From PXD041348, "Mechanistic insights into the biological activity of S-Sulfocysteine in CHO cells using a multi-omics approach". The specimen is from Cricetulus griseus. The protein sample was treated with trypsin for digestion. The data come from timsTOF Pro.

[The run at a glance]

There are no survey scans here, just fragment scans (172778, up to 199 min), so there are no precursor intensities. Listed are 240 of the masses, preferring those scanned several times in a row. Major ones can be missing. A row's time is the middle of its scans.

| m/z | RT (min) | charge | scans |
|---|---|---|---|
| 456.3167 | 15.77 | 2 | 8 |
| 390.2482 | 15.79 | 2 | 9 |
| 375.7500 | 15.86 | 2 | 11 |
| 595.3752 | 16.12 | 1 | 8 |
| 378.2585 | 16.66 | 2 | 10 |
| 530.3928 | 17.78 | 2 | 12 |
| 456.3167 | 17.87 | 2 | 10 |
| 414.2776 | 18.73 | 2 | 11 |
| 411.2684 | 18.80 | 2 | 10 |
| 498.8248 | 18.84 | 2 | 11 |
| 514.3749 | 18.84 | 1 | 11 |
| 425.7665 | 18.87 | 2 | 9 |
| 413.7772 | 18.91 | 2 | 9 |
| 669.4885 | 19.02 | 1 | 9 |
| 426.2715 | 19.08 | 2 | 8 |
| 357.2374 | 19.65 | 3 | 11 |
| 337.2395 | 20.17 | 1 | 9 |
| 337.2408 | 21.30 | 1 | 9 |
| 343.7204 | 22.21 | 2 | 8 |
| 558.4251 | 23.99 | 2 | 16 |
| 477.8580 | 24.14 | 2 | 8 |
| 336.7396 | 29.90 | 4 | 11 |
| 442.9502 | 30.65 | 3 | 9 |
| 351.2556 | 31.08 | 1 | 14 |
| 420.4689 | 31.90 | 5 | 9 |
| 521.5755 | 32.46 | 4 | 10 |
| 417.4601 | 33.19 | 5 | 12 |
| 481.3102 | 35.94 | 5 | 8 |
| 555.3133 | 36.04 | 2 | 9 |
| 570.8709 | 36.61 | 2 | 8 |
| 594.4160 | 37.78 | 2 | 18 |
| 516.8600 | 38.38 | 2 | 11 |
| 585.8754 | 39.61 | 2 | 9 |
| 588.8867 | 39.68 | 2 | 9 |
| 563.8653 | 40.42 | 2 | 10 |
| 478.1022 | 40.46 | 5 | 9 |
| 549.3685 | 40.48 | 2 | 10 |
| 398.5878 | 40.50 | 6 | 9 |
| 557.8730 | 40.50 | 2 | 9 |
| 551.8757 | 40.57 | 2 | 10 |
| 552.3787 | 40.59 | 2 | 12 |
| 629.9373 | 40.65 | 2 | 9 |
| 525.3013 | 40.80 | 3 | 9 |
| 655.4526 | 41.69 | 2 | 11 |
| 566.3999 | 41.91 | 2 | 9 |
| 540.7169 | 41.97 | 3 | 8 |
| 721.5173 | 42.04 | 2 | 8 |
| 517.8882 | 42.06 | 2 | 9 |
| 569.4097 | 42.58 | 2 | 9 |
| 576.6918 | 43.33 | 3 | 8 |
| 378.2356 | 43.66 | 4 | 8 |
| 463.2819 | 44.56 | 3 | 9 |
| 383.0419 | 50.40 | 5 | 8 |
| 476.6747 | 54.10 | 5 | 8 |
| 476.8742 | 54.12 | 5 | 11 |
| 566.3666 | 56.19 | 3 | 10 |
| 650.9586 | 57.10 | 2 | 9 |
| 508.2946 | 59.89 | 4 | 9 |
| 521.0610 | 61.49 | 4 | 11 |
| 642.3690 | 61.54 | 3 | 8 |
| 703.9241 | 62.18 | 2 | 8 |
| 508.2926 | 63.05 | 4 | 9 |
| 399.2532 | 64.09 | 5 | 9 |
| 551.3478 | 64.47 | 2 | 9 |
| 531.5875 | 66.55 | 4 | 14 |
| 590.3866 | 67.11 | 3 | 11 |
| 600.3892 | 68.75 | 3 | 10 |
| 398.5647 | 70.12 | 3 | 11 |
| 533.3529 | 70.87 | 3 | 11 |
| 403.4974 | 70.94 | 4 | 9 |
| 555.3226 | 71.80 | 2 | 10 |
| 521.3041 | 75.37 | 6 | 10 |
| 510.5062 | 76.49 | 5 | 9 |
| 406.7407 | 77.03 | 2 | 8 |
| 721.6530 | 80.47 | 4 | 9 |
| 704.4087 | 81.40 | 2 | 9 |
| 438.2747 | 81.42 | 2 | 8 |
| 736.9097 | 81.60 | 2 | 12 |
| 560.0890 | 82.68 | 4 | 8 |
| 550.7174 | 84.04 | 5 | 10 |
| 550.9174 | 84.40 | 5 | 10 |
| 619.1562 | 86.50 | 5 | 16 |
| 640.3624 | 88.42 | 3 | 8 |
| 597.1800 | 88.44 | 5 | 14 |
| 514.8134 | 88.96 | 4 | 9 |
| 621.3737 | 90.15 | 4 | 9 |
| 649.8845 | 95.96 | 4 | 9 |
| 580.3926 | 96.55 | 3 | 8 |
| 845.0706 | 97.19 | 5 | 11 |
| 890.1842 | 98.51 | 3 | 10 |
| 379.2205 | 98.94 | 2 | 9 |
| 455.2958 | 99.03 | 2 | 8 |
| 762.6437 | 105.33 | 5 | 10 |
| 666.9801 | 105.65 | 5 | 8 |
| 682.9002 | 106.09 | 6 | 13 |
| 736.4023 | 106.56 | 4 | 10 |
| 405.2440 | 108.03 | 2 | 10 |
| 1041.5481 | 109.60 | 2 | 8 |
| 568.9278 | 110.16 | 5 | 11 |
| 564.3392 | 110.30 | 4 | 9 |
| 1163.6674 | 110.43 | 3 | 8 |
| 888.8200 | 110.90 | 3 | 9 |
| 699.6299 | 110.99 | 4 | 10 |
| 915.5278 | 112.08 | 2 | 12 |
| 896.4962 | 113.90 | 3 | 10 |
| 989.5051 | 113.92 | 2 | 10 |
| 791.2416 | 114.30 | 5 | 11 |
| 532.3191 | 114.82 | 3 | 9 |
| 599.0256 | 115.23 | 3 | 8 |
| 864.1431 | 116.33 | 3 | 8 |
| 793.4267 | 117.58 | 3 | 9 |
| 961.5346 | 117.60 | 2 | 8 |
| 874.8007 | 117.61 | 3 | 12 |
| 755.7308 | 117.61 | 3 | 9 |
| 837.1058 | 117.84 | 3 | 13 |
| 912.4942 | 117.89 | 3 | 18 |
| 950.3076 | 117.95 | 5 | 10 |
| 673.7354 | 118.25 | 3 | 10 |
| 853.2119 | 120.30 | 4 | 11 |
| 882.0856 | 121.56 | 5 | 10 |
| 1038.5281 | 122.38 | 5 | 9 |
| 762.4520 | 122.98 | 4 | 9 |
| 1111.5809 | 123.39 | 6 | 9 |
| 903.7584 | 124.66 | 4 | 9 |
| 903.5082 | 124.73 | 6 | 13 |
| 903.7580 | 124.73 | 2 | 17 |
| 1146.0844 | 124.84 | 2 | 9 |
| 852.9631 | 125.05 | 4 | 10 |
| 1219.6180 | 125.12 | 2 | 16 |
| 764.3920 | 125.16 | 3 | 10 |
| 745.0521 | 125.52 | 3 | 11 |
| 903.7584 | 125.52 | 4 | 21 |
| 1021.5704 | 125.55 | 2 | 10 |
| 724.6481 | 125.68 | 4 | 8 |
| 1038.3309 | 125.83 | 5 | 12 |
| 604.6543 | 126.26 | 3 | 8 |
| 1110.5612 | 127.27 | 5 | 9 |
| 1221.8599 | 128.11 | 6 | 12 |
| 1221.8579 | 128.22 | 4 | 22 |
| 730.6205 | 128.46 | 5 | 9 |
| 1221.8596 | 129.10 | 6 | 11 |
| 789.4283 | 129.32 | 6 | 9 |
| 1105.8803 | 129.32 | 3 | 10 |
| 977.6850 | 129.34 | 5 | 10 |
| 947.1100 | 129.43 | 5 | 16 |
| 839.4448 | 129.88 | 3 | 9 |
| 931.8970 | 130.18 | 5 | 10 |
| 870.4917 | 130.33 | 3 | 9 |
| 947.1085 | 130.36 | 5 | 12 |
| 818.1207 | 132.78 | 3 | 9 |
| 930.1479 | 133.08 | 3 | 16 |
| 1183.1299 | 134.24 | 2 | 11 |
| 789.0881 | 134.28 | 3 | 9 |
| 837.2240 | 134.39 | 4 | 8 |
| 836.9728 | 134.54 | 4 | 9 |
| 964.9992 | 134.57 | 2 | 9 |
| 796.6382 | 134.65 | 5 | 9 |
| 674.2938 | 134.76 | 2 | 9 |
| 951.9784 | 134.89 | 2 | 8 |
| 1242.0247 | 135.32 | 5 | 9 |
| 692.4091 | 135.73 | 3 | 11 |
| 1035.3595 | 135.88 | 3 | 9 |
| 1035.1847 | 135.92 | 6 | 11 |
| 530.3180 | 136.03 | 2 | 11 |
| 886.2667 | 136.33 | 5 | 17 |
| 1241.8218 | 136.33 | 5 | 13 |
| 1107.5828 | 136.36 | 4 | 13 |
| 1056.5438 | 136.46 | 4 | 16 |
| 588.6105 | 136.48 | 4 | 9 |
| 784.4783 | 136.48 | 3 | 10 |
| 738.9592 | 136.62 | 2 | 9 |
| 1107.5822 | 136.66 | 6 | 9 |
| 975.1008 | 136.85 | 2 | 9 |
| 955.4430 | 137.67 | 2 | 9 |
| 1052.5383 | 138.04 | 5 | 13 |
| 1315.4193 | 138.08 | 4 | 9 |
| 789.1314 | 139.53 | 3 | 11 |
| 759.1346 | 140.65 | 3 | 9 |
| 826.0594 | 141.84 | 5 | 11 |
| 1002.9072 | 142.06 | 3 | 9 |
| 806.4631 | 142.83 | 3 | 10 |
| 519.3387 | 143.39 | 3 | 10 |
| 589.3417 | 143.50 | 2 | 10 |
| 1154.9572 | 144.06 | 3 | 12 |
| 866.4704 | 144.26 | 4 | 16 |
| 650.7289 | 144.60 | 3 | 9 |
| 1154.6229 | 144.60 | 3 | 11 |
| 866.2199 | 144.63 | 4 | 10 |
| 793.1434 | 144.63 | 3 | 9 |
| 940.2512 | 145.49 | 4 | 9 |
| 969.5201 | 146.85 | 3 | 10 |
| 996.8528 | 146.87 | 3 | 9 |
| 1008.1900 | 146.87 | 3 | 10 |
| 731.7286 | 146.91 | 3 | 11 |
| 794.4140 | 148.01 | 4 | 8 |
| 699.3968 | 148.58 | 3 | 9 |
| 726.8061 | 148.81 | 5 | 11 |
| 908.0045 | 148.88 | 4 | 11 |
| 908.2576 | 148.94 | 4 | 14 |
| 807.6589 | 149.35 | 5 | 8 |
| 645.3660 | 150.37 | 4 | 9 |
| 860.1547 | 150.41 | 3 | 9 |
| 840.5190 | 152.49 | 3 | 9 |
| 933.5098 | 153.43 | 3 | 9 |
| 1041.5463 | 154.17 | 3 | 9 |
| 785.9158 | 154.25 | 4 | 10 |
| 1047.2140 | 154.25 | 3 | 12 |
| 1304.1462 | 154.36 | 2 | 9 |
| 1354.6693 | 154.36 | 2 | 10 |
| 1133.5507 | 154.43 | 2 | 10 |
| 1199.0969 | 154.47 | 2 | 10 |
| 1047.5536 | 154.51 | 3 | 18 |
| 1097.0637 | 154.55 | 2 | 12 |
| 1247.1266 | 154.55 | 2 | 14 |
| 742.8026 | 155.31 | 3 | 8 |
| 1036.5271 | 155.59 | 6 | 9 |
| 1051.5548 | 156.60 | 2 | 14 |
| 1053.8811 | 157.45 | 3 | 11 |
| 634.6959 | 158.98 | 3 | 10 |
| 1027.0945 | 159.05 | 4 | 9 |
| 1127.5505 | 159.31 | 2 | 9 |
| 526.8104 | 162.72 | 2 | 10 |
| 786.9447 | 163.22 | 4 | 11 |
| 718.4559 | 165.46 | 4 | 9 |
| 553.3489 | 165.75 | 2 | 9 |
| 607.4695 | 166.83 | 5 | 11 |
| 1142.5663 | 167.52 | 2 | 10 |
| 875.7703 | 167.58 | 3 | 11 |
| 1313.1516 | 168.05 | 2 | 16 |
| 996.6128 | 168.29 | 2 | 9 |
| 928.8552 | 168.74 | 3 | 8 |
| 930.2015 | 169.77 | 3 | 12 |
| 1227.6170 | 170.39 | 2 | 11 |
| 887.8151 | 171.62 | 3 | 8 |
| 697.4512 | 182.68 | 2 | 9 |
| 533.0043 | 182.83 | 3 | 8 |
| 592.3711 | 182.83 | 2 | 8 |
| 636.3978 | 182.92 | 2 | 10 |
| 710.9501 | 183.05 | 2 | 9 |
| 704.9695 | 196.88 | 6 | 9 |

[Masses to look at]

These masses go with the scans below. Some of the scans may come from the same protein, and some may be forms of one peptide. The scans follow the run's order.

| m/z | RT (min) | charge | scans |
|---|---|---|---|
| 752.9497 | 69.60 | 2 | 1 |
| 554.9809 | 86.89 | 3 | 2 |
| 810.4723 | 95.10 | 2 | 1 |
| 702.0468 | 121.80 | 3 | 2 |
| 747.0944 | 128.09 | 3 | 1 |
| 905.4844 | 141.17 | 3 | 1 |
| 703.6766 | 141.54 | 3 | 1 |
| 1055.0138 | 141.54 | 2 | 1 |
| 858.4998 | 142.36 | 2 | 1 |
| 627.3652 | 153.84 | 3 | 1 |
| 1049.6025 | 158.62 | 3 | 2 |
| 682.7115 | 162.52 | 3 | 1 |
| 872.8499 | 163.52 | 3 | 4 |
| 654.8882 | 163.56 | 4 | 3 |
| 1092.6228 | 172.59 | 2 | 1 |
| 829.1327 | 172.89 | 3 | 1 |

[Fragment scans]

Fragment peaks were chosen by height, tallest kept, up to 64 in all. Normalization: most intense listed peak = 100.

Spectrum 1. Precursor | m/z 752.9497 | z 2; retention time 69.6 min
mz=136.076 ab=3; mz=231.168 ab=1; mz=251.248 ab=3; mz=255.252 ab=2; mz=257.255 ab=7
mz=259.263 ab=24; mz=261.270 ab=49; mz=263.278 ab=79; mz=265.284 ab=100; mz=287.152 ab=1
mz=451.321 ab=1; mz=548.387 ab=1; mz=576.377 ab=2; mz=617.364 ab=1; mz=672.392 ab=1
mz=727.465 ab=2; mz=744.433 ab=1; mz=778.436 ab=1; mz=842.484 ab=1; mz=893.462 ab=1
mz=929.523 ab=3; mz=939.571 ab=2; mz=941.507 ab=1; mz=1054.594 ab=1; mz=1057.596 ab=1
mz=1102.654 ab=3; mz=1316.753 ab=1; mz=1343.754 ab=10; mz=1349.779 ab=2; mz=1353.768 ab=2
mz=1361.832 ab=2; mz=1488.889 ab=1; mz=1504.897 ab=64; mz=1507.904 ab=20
Top hit: [+304.2071]-GSLTDYLK[+304.2071]
ID confidence: 0.40
Annotation:
  451.321 y1
  727.465 y3
  842.484 y4
  778.436 b5
  941.507 b6
  1054.594 b7
  744.433 precursor-NH3^2+
  1504.897 precursor
  136.076 imm Y

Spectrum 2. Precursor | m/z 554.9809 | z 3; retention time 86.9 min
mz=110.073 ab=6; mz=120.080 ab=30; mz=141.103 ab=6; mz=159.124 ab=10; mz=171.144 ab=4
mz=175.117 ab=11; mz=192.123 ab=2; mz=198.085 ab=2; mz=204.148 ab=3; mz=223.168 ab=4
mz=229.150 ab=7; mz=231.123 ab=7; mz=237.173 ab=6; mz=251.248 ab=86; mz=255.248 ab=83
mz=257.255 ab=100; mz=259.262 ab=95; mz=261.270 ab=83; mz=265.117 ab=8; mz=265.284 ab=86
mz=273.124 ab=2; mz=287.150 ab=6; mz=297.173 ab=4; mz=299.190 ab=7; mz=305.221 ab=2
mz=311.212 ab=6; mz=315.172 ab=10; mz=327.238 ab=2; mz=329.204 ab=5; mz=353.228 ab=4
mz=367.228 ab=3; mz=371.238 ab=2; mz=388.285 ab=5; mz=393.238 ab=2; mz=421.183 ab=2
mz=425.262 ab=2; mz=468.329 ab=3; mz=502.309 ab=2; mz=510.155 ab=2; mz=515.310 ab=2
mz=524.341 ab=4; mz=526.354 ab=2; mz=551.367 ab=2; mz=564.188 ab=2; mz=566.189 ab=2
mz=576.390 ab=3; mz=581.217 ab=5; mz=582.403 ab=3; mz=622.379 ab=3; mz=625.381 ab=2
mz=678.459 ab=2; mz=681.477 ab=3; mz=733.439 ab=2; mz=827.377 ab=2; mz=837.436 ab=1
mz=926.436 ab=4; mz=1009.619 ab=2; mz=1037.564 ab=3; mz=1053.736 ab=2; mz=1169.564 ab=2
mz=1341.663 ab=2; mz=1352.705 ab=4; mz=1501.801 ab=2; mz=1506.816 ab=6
Top hit: [+304.2071]-K[+304.2071]VVFC[+57.0215]MDR
ID confidence: 0.75
Annotation:
  175.117 y1
  421.183 y3
  581.217 y4
  926.436 y7
  468.329 b3^2+
  273.124 y2-NH3
  564.188 y4-NH3
  120.080 imm F

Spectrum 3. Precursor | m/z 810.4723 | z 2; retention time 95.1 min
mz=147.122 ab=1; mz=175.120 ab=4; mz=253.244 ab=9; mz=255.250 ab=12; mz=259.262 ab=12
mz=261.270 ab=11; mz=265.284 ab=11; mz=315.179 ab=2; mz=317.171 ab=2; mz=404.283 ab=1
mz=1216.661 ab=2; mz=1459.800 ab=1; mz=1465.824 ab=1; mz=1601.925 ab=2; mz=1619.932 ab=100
Top hit: [+304.2071]-VASVQSLGGTGALR
ID confidence: 0.60
Annotation:
  175.120 y1
  1216.661 y13
  404.283 b1
  1619.932 precursor

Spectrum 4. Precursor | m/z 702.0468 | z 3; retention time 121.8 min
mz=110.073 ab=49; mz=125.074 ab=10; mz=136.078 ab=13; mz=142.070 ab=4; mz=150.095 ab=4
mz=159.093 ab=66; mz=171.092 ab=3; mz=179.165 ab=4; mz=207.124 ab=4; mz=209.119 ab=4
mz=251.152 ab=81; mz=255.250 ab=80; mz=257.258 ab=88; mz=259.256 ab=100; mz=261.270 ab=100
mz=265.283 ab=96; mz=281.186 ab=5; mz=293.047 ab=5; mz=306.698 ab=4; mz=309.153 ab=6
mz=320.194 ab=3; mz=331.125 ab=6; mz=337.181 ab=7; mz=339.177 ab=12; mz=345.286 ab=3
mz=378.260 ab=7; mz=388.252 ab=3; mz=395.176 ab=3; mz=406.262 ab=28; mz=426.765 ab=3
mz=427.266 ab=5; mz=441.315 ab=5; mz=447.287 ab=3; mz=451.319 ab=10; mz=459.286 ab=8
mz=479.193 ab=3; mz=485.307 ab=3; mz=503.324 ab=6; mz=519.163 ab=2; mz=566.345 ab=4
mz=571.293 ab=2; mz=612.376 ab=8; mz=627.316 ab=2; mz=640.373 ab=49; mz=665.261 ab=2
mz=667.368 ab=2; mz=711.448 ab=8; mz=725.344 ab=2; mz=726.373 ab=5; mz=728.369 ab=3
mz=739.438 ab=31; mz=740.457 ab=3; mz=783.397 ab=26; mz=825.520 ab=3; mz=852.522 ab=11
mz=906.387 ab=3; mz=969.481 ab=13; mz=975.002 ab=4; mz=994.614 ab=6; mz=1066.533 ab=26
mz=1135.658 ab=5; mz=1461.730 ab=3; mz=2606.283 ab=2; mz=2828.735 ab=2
Top hit: [+304.2071]-TPHVLWPWGC[+57.0215]DK[+304.2071]
ID confidence: 0.99
Annotation:
  451.319 y1
  566.345 y2
  726.373 y3
  783.397 y4
  969.481 y5
  1066.533 y6
  406.262 b1
  640.373 b3
  739.438 b4
  852.522 b5
  426.765 b5^2+
  1135.658 b7
  485.307 b2-H2O
  612.376 a3
  711.448 a4
  519.163 internal-WGC[+57.0215]D
  110.073 imm H
  159.093 imm W

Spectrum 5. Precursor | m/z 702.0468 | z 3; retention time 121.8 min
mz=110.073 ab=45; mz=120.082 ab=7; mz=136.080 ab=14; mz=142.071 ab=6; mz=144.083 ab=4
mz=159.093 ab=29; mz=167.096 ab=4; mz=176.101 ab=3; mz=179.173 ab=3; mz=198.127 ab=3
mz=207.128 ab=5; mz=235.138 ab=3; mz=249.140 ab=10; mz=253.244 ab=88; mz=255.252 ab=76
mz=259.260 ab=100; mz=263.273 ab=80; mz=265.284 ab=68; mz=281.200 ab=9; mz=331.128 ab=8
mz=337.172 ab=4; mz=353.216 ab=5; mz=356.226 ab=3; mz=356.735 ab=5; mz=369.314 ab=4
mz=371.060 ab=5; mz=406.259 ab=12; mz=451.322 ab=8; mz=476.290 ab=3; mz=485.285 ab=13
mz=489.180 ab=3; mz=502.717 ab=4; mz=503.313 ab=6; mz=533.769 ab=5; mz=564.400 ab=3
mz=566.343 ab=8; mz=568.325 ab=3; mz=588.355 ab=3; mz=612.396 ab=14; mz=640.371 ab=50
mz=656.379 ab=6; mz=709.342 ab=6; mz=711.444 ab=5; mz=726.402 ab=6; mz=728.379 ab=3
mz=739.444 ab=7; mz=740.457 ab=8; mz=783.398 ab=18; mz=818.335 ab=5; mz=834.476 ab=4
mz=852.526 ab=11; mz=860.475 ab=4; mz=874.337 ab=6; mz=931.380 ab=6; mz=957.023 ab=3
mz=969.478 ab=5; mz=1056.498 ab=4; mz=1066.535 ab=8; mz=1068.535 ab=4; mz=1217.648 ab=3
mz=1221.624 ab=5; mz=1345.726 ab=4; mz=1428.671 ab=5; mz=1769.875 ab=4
Same precursor as scan 4 and at about the same time. Recurring here: that scan's b3, b4, b5, y1, y2, y4, y5 and y6.
Top hit: [+304.2071]-TPHVLWPWGC[+57.0215]DK[+304.2071]
ID confidence: 0.99
Annotation:
  451.322 y1
  566.343 y2
  783.398 y4
  969.478 y5
  1066.535 y6
  533.769 y6^2+
  406.259 b1
  503.313 b2
  640.371 b3
  739.444 b4
  852.526 b5
  568.325 b7^2+
  709.342 y3-NH3
  711.444 a4
  110.073 imm H
  159.093 imm W

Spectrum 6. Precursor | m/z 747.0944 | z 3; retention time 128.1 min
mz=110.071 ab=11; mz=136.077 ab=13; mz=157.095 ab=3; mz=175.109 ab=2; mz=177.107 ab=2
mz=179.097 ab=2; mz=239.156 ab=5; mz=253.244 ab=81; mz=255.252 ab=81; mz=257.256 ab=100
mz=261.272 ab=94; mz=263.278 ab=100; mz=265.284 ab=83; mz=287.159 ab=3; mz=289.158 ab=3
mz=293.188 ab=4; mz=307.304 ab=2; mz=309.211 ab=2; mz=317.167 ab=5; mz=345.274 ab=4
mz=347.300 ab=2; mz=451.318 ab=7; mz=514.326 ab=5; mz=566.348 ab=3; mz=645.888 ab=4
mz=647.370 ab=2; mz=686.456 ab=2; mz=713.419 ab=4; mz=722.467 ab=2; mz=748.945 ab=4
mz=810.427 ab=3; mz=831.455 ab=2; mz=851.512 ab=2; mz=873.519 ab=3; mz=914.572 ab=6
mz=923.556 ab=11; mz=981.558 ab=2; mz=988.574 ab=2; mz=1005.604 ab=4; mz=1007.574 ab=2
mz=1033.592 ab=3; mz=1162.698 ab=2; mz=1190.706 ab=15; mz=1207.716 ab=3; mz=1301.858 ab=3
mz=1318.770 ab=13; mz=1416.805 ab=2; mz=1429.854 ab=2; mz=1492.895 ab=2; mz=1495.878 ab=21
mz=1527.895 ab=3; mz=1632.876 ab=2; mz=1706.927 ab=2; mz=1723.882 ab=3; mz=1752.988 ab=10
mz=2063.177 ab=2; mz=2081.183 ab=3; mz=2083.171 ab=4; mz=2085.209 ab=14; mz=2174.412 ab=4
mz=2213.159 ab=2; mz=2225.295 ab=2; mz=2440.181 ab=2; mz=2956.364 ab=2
Top hit: [+304.2071]-NLDYVAASIHEAVTK[+304.2071]
ID confidence: 0.90
Annotation:
  451.318 y1
  722.467 y4
  851.512 y5
  988.574 y6
  1429.854 y11
  647.370 b3
  810.427 b4
  514.326 b2-H2O
  110.071 imm H
  136.077 imm Y

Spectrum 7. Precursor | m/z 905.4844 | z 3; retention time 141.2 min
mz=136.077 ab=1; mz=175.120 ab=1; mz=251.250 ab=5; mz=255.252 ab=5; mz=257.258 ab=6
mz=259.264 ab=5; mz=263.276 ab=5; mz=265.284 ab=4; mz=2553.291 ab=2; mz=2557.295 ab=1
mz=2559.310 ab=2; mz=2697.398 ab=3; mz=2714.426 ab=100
Top hit: [+304.2071]-LGTIRPSSSVMNMNEIYTALGR
ID confidence: 0.60
Annotation:
  175.120 y1
  2714.426 precursor
  136.077 imm Y

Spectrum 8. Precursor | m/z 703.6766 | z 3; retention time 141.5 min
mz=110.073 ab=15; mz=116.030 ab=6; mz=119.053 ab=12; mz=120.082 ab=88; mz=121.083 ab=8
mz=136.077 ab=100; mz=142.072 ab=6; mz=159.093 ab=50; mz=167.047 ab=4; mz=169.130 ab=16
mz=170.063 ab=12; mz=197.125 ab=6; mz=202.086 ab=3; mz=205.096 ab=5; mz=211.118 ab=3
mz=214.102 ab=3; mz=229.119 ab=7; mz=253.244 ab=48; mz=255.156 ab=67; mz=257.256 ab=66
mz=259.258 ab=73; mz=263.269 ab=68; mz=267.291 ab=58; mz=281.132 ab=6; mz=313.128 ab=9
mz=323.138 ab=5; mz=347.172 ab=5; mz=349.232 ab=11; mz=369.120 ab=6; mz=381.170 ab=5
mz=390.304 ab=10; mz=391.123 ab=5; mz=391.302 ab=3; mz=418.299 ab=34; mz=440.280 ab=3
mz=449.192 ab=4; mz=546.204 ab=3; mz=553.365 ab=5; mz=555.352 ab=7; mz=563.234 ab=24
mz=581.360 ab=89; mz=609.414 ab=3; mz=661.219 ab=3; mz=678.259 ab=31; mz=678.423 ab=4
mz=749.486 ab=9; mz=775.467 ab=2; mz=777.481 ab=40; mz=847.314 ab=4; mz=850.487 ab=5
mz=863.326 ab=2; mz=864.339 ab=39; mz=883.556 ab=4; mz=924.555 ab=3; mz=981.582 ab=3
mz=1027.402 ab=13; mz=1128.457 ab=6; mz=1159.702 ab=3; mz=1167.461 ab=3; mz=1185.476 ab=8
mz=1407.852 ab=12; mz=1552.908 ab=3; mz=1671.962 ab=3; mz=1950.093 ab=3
Top hit: [+304.2071]-IYPVFGTYWDNC[+57.0215]NR
ID confidence: 0.99
Annotation:
  449.192 y3
  563.234 y4
  678.259 y5
  864.339 y6
  1027.402 y7
  1128.457 y8
  1185.476 y9
  418.299 b1
  581.360 b2
  678.423 b3
  777.481 b4
  924.555 b5
  981.582 b6
  546.204 y4-NH3
  847.314 y6-NH3
  1167.461 y9-H2O
  390.304 a1
  553.365 a2
  749.486 a4
  205.096 internal-FG
  120.082 imm F
  136.077 imm Y
  159.093 imm W

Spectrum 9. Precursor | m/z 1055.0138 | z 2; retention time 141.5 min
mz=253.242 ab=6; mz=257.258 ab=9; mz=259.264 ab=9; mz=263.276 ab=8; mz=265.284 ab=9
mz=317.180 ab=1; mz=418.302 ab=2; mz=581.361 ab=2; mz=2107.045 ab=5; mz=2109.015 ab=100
Top hit: [+304.2071]-IYPVFGTYWDNC[+57.0215]NR
ID confidence: 0.60
Annotation:
  418.302 b1
  581.361 b2
  2109.015 precursor

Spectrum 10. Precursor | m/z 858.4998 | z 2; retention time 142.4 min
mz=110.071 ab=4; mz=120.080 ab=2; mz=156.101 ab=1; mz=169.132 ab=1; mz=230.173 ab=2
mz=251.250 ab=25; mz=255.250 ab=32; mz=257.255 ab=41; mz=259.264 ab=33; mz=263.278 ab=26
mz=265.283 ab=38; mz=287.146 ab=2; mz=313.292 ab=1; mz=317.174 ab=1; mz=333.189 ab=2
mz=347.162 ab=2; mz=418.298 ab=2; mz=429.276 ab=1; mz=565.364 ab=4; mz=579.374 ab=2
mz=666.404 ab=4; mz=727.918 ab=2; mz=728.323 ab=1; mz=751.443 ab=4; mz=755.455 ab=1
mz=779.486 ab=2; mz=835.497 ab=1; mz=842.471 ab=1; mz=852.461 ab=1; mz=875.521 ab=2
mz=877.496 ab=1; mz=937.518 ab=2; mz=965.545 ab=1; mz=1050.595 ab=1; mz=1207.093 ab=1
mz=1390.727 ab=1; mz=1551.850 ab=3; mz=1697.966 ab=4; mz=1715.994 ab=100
Top hit: [+304.2071]-LFWADLSQK[+304.2071]
ID confidence: 0.90
Annotation:
  579.374 y2
  666.404 y3
  779.486 y4
  965.545 y6
  418.298 b1
  565.364 b2
  751.443 b3
  937.518 b5
  1050.595 b6
  877.496 y5-NH3
  1715.994 precursor
  120.080 imm F

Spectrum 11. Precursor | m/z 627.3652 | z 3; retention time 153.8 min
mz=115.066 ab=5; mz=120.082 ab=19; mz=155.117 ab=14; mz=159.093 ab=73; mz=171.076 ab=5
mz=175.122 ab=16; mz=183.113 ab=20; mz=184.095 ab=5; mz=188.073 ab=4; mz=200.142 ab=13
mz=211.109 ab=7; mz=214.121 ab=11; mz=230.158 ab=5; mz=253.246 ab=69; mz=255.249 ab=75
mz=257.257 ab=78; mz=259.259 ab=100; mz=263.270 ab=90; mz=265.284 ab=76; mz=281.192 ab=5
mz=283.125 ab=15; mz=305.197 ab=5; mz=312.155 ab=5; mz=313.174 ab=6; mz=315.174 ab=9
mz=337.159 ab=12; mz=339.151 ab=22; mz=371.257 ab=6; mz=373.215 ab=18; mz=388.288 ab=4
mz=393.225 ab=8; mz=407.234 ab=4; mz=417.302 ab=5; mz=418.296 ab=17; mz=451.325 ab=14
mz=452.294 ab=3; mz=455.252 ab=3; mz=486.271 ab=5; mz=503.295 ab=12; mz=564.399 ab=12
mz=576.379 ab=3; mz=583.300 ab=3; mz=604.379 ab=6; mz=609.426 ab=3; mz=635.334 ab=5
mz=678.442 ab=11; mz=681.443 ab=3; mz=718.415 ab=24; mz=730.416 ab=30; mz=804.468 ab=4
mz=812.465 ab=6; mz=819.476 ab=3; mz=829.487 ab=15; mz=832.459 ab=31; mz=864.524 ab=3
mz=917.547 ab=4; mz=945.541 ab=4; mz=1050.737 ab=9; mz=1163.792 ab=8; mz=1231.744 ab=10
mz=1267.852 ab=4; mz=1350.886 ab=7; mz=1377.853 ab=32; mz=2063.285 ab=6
Top hit: [+304.2071]-LWNNLAWNLK[+304.2071]
ID confidence: 0.90
Annotation:
  564.399 y2
  678.442 y3
  864.524 y4
  418.296 b1
  604.379 b2
  718.415 b3
  832.459 b4
  945.541 b5
  576.379 a2
  804.468 a4
  917.547 a5
  159.093 imm W

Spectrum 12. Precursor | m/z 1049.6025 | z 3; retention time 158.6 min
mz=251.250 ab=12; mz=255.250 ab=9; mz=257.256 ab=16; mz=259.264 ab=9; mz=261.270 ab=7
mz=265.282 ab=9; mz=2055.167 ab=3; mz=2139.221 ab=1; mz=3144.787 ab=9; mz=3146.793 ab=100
Top hit: [+304.2071]-IVASTLSDPELFK[+304.2071]EWTGNVK[+304.2071]
ID confidence: 0.60
Annotation:
  2139.221 b14
  3146.793 precursor

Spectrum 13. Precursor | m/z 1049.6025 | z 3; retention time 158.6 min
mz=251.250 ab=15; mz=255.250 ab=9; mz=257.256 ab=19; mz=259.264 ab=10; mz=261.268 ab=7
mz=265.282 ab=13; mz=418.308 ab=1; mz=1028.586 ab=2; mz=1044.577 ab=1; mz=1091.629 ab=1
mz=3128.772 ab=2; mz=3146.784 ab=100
Top hit: [+304.2071]-IVASTLSDPELFK[+304.2071]EWTGNVK[+304.2071]
ID confidence: 0.60
Annotation:
  1028.586 y12^2+
  1091.629 b8
  3146.784 precursor

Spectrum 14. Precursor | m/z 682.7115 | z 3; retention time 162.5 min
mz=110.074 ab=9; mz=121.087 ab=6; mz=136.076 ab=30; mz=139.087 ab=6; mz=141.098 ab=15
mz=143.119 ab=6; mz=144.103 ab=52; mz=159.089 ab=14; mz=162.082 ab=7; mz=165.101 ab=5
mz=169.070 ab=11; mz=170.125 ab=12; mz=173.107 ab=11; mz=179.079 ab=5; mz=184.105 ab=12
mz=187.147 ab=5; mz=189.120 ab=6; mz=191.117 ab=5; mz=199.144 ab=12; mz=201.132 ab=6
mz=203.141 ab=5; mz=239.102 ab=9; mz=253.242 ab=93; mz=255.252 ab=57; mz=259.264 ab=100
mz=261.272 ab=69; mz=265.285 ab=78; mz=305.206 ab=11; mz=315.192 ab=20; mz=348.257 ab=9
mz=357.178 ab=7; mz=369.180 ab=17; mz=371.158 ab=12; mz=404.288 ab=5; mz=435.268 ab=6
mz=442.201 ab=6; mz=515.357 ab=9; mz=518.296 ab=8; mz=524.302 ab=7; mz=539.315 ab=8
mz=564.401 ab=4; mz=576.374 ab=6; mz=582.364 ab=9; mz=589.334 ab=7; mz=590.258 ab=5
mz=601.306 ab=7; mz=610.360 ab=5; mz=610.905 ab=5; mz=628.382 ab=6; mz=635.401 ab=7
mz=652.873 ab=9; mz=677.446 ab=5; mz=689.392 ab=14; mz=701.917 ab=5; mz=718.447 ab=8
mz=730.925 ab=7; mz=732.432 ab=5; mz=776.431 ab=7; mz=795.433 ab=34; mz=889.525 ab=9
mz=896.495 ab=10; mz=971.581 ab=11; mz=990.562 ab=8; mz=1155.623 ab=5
Top hit: [+304.2071]-AYAANVYTTVVAELTR
ID confidence: 0.90
Annotation:
  518.296 y4
  589.334 y5
  539.315 b2
  610.360 b3
  795.433 b5
  348.257 a1
  582.364 a3
  136.076 imm Y

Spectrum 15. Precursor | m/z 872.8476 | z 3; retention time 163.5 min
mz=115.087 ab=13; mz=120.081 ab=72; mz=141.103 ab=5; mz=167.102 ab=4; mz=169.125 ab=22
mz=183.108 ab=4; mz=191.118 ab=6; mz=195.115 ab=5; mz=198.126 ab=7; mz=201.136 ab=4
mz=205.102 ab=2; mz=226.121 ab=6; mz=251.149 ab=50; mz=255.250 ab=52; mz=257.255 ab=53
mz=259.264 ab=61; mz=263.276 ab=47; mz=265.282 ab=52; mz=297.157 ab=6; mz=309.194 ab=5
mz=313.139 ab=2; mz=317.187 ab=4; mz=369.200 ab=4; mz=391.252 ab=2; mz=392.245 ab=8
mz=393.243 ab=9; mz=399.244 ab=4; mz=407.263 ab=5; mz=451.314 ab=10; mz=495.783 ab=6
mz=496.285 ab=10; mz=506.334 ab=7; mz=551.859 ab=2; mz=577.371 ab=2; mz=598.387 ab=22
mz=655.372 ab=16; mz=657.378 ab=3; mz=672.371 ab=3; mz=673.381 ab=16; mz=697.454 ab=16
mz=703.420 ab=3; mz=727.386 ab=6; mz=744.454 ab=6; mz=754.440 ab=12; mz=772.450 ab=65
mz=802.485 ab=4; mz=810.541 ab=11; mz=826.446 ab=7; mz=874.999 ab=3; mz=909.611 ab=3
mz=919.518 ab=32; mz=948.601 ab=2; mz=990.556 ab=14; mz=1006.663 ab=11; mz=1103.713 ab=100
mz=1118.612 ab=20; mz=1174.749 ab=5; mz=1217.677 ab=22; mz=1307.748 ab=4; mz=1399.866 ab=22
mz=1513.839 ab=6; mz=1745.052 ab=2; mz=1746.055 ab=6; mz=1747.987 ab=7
Top hit: [+304.2071]-SPPSVFAQVPQAPPVLVFK[+304.2071]
ID confidence: 0.99
Annotation:
  451.314 y1
  598.387 y2
  697.454 y3
  810.541 y4
  909.611 y5
  1006.663 y6
  1103.713 y7
  1174.749 y8
  1399.866 y10
  392.245 b1
  673.381 b4
  772.450 b5
  919.518 b6
  990.556 b7
  1118.612 b8
  1217.677 b9
  1513.839 b12
  655.372 b4-H2O
  754.440 b5-H2O
  744.454 a5
  297.157 internal-PQA
  407.263 internal-PPVL
  506.334 internal-PPVLV
  120.081 imm F

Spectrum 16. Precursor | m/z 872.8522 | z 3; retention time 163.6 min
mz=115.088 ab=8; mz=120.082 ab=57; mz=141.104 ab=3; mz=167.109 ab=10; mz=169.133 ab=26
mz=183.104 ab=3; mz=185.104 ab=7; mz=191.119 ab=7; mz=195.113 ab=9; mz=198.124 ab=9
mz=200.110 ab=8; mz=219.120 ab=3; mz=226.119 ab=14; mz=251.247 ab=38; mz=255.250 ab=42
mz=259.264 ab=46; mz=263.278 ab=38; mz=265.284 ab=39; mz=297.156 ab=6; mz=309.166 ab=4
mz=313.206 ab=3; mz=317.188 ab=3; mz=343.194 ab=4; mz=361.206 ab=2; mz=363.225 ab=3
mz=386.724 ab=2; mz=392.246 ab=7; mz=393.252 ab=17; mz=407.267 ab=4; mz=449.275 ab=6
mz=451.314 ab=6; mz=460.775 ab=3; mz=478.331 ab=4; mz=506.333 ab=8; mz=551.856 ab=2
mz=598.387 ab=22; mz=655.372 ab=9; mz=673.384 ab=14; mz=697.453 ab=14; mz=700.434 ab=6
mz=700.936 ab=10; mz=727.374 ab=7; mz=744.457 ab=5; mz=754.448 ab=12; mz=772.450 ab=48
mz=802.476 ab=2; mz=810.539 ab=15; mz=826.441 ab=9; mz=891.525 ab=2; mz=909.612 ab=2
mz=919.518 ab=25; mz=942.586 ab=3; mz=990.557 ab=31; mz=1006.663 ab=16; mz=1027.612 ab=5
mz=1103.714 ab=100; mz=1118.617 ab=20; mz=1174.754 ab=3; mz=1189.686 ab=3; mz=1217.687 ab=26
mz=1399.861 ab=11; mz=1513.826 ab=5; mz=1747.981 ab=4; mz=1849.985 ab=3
Same precursor as scan 15 and at about the same time. Recurring here: that scan's y2, y3, y4, y5, y6, y7, y8 and y10.
Top hit: [+304.2071]-SPPSVFAQVPQAPPVLVFK[+304.2071]
ID confidence: 0.99
Annotation:
  451.314 y1
  598.387 y2
  697.453 y3
  810.539 y4
  909.612 y5
  1006.663 y6
  1103.714 y7
  1174.754 y8
  1399.861 y10
  700.434 y10^2+
  392.246 b1
  673.384 b4
  772.450 b5
  919.518 b6
  990.557 b7
  1118.617 b8
  1217.687 b9
  1513.826 b12
  655.372 b4-H2O
  754.448 b5-H2O
  744.457 a5
  891.525 a6
  1189.686 a9
  195.113 internal-PP
  198.124 internal-PQ-CO
  226.119 internal-PQ
  297.156 internal-PQA
  407.267 internal-PPVL
  506.333 internal-PPVLV
  120.082 imm F

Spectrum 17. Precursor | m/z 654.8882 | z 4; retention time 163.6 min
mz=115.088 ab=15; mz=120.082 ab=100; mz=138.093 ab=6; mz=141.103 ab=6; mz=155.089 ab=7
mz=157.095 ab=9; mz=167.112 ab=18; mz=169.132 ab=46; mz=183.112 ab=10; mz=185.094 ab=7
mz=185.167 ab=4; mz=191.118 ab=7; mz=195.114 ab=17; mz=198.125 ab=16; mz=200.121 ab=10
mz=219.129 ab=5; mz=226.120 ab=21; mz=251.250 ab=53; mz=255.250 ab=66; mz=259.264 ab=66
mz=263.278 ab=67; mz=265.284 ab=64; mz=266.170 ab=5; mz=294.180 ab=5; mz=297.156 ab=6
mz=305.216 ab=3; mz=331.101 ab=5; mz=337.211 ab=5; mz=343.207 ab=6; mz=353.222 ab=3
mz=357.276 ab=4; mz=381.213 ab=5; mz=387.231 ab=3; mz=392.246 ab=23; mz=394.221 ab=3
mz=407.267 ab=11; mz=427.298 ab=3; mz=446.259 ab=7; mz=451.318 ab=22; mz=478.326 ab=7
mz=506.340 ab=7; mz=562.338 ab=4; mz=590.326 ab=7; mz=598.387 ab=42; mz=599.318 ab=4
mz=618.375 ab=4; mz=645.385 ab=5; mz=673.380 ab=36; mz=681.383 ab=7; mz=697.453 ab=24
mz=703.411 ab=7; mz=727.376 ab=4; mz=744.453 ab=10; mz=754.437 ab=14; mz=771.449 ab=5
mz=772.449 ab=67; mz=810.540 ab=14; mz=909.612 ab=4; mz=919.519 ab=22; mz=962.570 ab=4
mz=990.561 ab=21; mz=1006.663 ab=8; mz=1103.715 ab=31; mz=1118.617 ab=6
Same neutral mass as scan 15, at another charge and at about the same time. Recurring here: scan 15's b8, y1, y2, y3, y4, y5, y6 and y7.
Top hit: [+304.2071]-SPPSVFAQVPQAPPVLVFK[+304.2071]
ID confidence: 0.99
Annotation:
  451.318 y1
  598.387 y2
  697.453 y3
  810.540 y4
  909.612 y5
  1006.663 y6
  1103.715 y7
  392.246 b1
  673.380 b4
  772.449 b5
  919.519 b6
  990.561 b7
  1118.617 b8
  754.437 b5-H2O
  645.385 a4
  744.453 a5
  294.180 internal-PPV
  297.156 internal-PQA
  381.213 internal-PPSV
  407.267 internal-PPVL
  590.326 internal-PQAPPV
  599.318 internal-PPSVFA
  120.082 imm F
  305.216 tag ion

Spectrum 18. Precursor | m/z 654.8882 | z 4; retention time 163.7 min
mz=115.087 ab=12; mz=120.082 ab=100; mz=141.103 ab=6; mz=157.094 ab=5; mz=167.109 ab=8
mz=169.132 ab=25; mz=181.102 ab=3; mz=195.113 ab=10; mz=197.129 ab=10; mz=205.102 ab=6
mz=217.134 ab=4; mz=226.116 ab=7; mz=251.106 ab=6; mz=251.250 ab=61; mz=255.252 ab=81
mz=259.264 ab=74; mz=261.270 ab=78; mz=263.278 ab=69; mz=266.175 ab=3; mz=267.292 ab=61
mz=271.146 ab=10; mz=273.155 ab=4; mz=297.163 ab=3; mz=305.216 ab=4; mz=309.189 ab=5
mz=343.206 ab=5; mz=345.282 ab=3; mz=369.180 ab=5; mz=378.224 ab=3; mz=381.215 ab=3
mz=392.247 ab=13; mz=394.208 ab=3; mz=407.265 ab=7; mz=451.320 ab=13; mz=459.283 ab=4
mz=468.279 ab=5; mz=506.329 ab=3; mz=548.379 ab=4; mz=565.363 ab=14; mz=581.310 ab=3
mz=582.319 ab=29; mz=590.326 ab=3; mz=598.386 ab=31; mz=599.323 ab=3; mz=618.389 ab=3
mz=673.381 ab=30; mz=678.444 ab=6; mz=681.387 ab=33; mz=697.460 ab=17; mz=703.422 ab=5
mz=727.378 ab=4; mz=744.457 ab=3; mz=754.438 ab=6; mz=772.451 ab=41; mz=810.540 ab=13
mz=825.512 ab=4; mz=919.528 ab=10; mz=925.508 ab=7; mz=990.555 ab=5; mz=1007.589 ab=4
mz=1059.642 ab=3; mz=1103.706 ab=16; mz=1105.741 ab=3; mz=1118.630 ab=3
The same precursor as scan 17 and at about the same time. Shared peaks include scan 17's b6, b7, b8, y1, y2, y3, y4 and y7.
Top hit: [+304.2071]-SPPSVFAQVPQAPPVLVFK[+304.2071]
ID confidence: 0.99
Annotation:
  451.320 y1
  598.386 y2
  697.460 y3
  810.540 y4
  1103.706 y7
  392.247 b1
  673.381 b4
  772.451 b5
  919.528 b6
  990.555 b7
  1118.630 b8
  1007.589 y16-NH3^2+
  754.438 b5-H2O
  744.457 a5
  381.215 internal-PPSV
  394.208 internal-PQAP
  407.265 internal-PPVL
  590.326 internal-PQAPPV
  120.082 imm F
  305.216 tag ion

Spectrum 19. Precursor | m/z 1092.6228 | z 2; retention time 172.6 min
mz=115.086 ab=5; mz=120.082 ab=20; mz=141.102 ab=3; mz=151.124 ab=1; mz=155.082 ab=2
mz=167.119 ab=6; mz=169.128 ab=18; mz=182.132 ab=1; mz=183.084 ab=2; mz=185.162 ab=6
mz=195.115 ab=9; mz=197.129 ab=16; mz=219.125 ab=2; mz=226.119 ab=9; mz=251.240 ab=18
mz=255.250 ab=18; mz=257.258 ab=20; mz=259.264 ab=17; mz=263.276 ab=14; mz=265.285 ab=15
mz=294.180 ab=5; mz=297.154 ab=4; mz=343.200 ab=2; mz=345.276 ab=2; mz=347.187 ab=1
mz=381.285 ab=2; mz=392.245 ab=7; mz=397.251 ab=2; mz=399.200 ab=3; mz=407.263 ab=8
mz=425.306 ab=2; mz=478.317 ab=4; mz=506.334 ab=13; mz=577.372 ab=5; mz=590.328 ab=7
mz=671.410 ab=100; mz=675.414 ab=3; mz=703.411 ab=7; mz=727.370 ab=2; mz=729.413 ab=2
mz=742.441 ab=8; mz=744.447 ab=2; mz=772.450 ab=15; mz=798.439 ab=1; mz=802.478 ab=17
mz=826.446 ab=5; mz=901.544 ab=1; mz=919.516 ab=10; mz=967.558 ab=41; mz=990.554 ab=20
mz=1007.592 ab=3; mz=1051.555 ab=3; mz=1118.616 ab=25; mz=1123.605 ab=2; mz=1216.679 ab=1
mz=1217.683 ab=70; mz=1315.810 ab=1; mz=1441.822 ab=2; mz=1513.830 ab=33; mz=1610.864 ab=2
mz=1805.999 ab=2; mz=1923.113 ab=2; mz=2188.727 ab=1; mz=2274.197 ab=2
Against scan 15, the neutral mass is about 432.29 Da lighter. Shared peaks include that scan's b1, b5, b6, b7, b8, b9 and b12. Shifted by that mass: that scan's y7 to 671.410 (y6 here), y10 to 967.558 (y9 here).
Top hit: [+304.2071]-SPPSVFAQVPQAPPVLVF
ID confidence: 0.99
Annotation:
  671.410 y6
  742.441 y7
  967.558 y9
  392.245 b1
  772.450 b5
  919.516 b6
  990.554 b7
  1118.616 b8
  1217.683 b9
  1513.830 b12
  197.129 internal-VP
  226.119 internal-PQ
  294.180 internal-PPV
  297.154 internal-PQA
  407.263 internal-PPVL
  506.334 internal-PPVLV
  590.328 internal-PQAPPV
  120.082 imm F

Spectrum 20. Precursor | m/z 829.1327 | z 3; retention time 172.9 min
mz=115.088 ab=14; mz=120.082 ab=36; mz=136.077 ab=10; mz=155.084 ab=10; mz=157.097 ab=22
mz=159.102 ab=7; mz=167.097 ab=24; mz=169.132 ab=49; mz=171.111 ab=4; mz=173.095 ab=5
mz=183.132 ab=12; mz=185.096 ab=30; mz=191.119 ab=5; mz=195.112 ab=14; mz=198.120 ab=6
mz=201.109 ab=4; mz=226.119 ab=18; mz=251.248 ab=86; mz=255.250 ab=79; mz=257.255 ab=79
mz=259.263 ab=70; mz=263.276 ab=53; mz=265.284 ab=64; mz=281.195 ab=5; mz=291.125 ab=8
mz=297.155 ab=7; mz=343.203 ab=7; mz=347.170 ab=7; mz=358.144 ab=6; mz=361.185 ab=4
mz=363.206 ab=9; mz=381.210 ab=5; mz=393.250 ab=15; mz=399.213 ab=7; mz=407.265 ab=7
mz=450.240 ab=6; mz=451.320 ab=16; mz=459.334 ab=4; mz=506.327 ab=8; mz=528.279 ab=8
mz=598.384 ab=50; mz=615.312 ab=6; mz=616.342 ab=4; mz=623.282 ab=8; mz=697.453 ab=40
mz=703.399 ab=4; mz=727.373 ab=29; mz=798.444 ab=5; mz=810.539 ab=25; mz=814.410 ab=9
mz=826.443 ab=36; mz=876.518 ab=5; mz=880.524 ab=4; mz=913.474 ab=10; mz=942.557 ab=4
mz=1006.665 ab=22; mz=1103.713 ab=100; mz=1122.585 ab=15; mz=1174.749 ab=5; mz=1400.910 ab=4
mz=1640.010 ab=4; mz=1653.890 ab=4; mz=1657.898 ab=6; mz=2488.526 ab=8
Against scan 15, the neutral mass is about 131.14 Da lighter. Recurring here: that scan's y1, y2, y3, y4, y6, y7 and y8.
Top hit: [+42.0106]-MSPPSVFAQVPQAPPVLVFK[+304.2071]
ID confidence: 0.90
Annotation:
  451.320 y1
  598.384 y2
  697.453 y3
  810.539 y4
  1006.665 y6
  1103.713 y7
  1174.749 y8
  358.144 b3
  623.282 b6-H2O
  297.155 internal-PQA
  347.170 internal-FAQ
  381.210 internal-PPSV
  407.265 internal-PPVL
  528.279 internal-PPSVF
  120.082 imm F

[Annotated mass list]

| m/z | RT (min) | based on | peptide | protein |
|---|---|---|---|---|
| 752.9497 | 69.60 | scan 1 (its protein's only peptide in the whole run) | [+304.2071]-GSLTDYLK[+304.2071] (only a guess) | Serine/threonine-protein kinase receptor (A0A061I7N0), if the peptide is right (rests on one peptide) |
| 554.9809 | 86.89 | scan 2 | [+304.2071]-K[+304.2071]VVFC[+57.0215]MDR (uncertain) | Dnajc7, if the peptide is right |
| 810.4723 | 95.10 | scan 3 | [+304.2071]-VASVQSLGGTGALR (uncertain) | Got1, if the peptide is right |
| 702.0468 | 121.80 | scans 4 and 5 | [+304.2071]-TPHVLWPWGC[+57.0215]DK[+304.2071] | Man2b2 |
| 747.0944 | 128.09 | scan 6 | [+304.2071]-NLDYVAASIHEAVTK[+304.2071] | Got1 |
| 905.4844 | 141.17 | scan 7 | [+304.2071]-LGTIRPSSSVMNMNEIYTALGR (uncertain) | Tinagl1, if the peptide is right |
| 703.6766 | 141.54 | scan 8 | [+304.2071]-IYPVFGTYWDNC[+57.0215]NR | Tinagl1 |
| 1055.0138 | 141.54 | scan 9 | [+304.2071]-IYPVFGTYWDNC[+57.0215]NR (uncertain) | Tinagl1, if the peptide is right |
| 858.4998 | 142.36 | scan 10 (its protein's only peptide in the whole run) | [+304.2071]-LFWADLSQK[+304.2071] | Very low-density lipoprotein receptor (A0A8C2M292) (rests on one peptide) |
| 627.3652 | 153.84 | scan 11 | [+304.2071]-LWNNLAWNLK[+304.2071] | Man2b2 |
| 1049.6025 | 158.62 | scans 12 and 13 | [+304.2071]-IVASTLSDPELFK[+304.2071]EWTGNVK[+304.2071] (uncertain) | Got1, if the peptide is right |
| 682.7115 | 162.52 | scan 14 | [+304.2071]-AYAANVYTTVVAELTR | Man2b2 |
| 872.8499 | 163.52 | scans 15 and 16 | [+304.2071]-SPPSVFAQVPQAPPVLVFK[+304.2071] | Got1 |
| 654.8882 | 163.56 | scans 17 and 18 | [+304.2071]-SPPSVFAQVPQAPPVLVFK[+304.2071] | Got1 |
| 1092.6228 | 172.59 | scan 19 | [+304.2071]-SPPSVFAQVPQAPPVLVF | Got1 |
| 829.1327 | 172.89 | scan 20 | [+42.0106]-MSPPSVFAQVPQAPPVLVFK[+304.2071] | Got1 |

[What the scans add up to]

- Scans 4, 5, 11 and 14: 3 peptides of Alpha-mannosidase (Man2b2, A0A8C2MGN8). These scans cover residues 51-66, 279-290 and 792-801 of its 1006 residues.
- Scans 6, 15, 16, 17, 18, 19 and 20: 4 peptides of Aspartate aminotransferase (Got1, G3GZZ0). These scans cover residues 1-20 and 397-411 of its 413 residues. Scans 3, 12 and 13 may belong here too.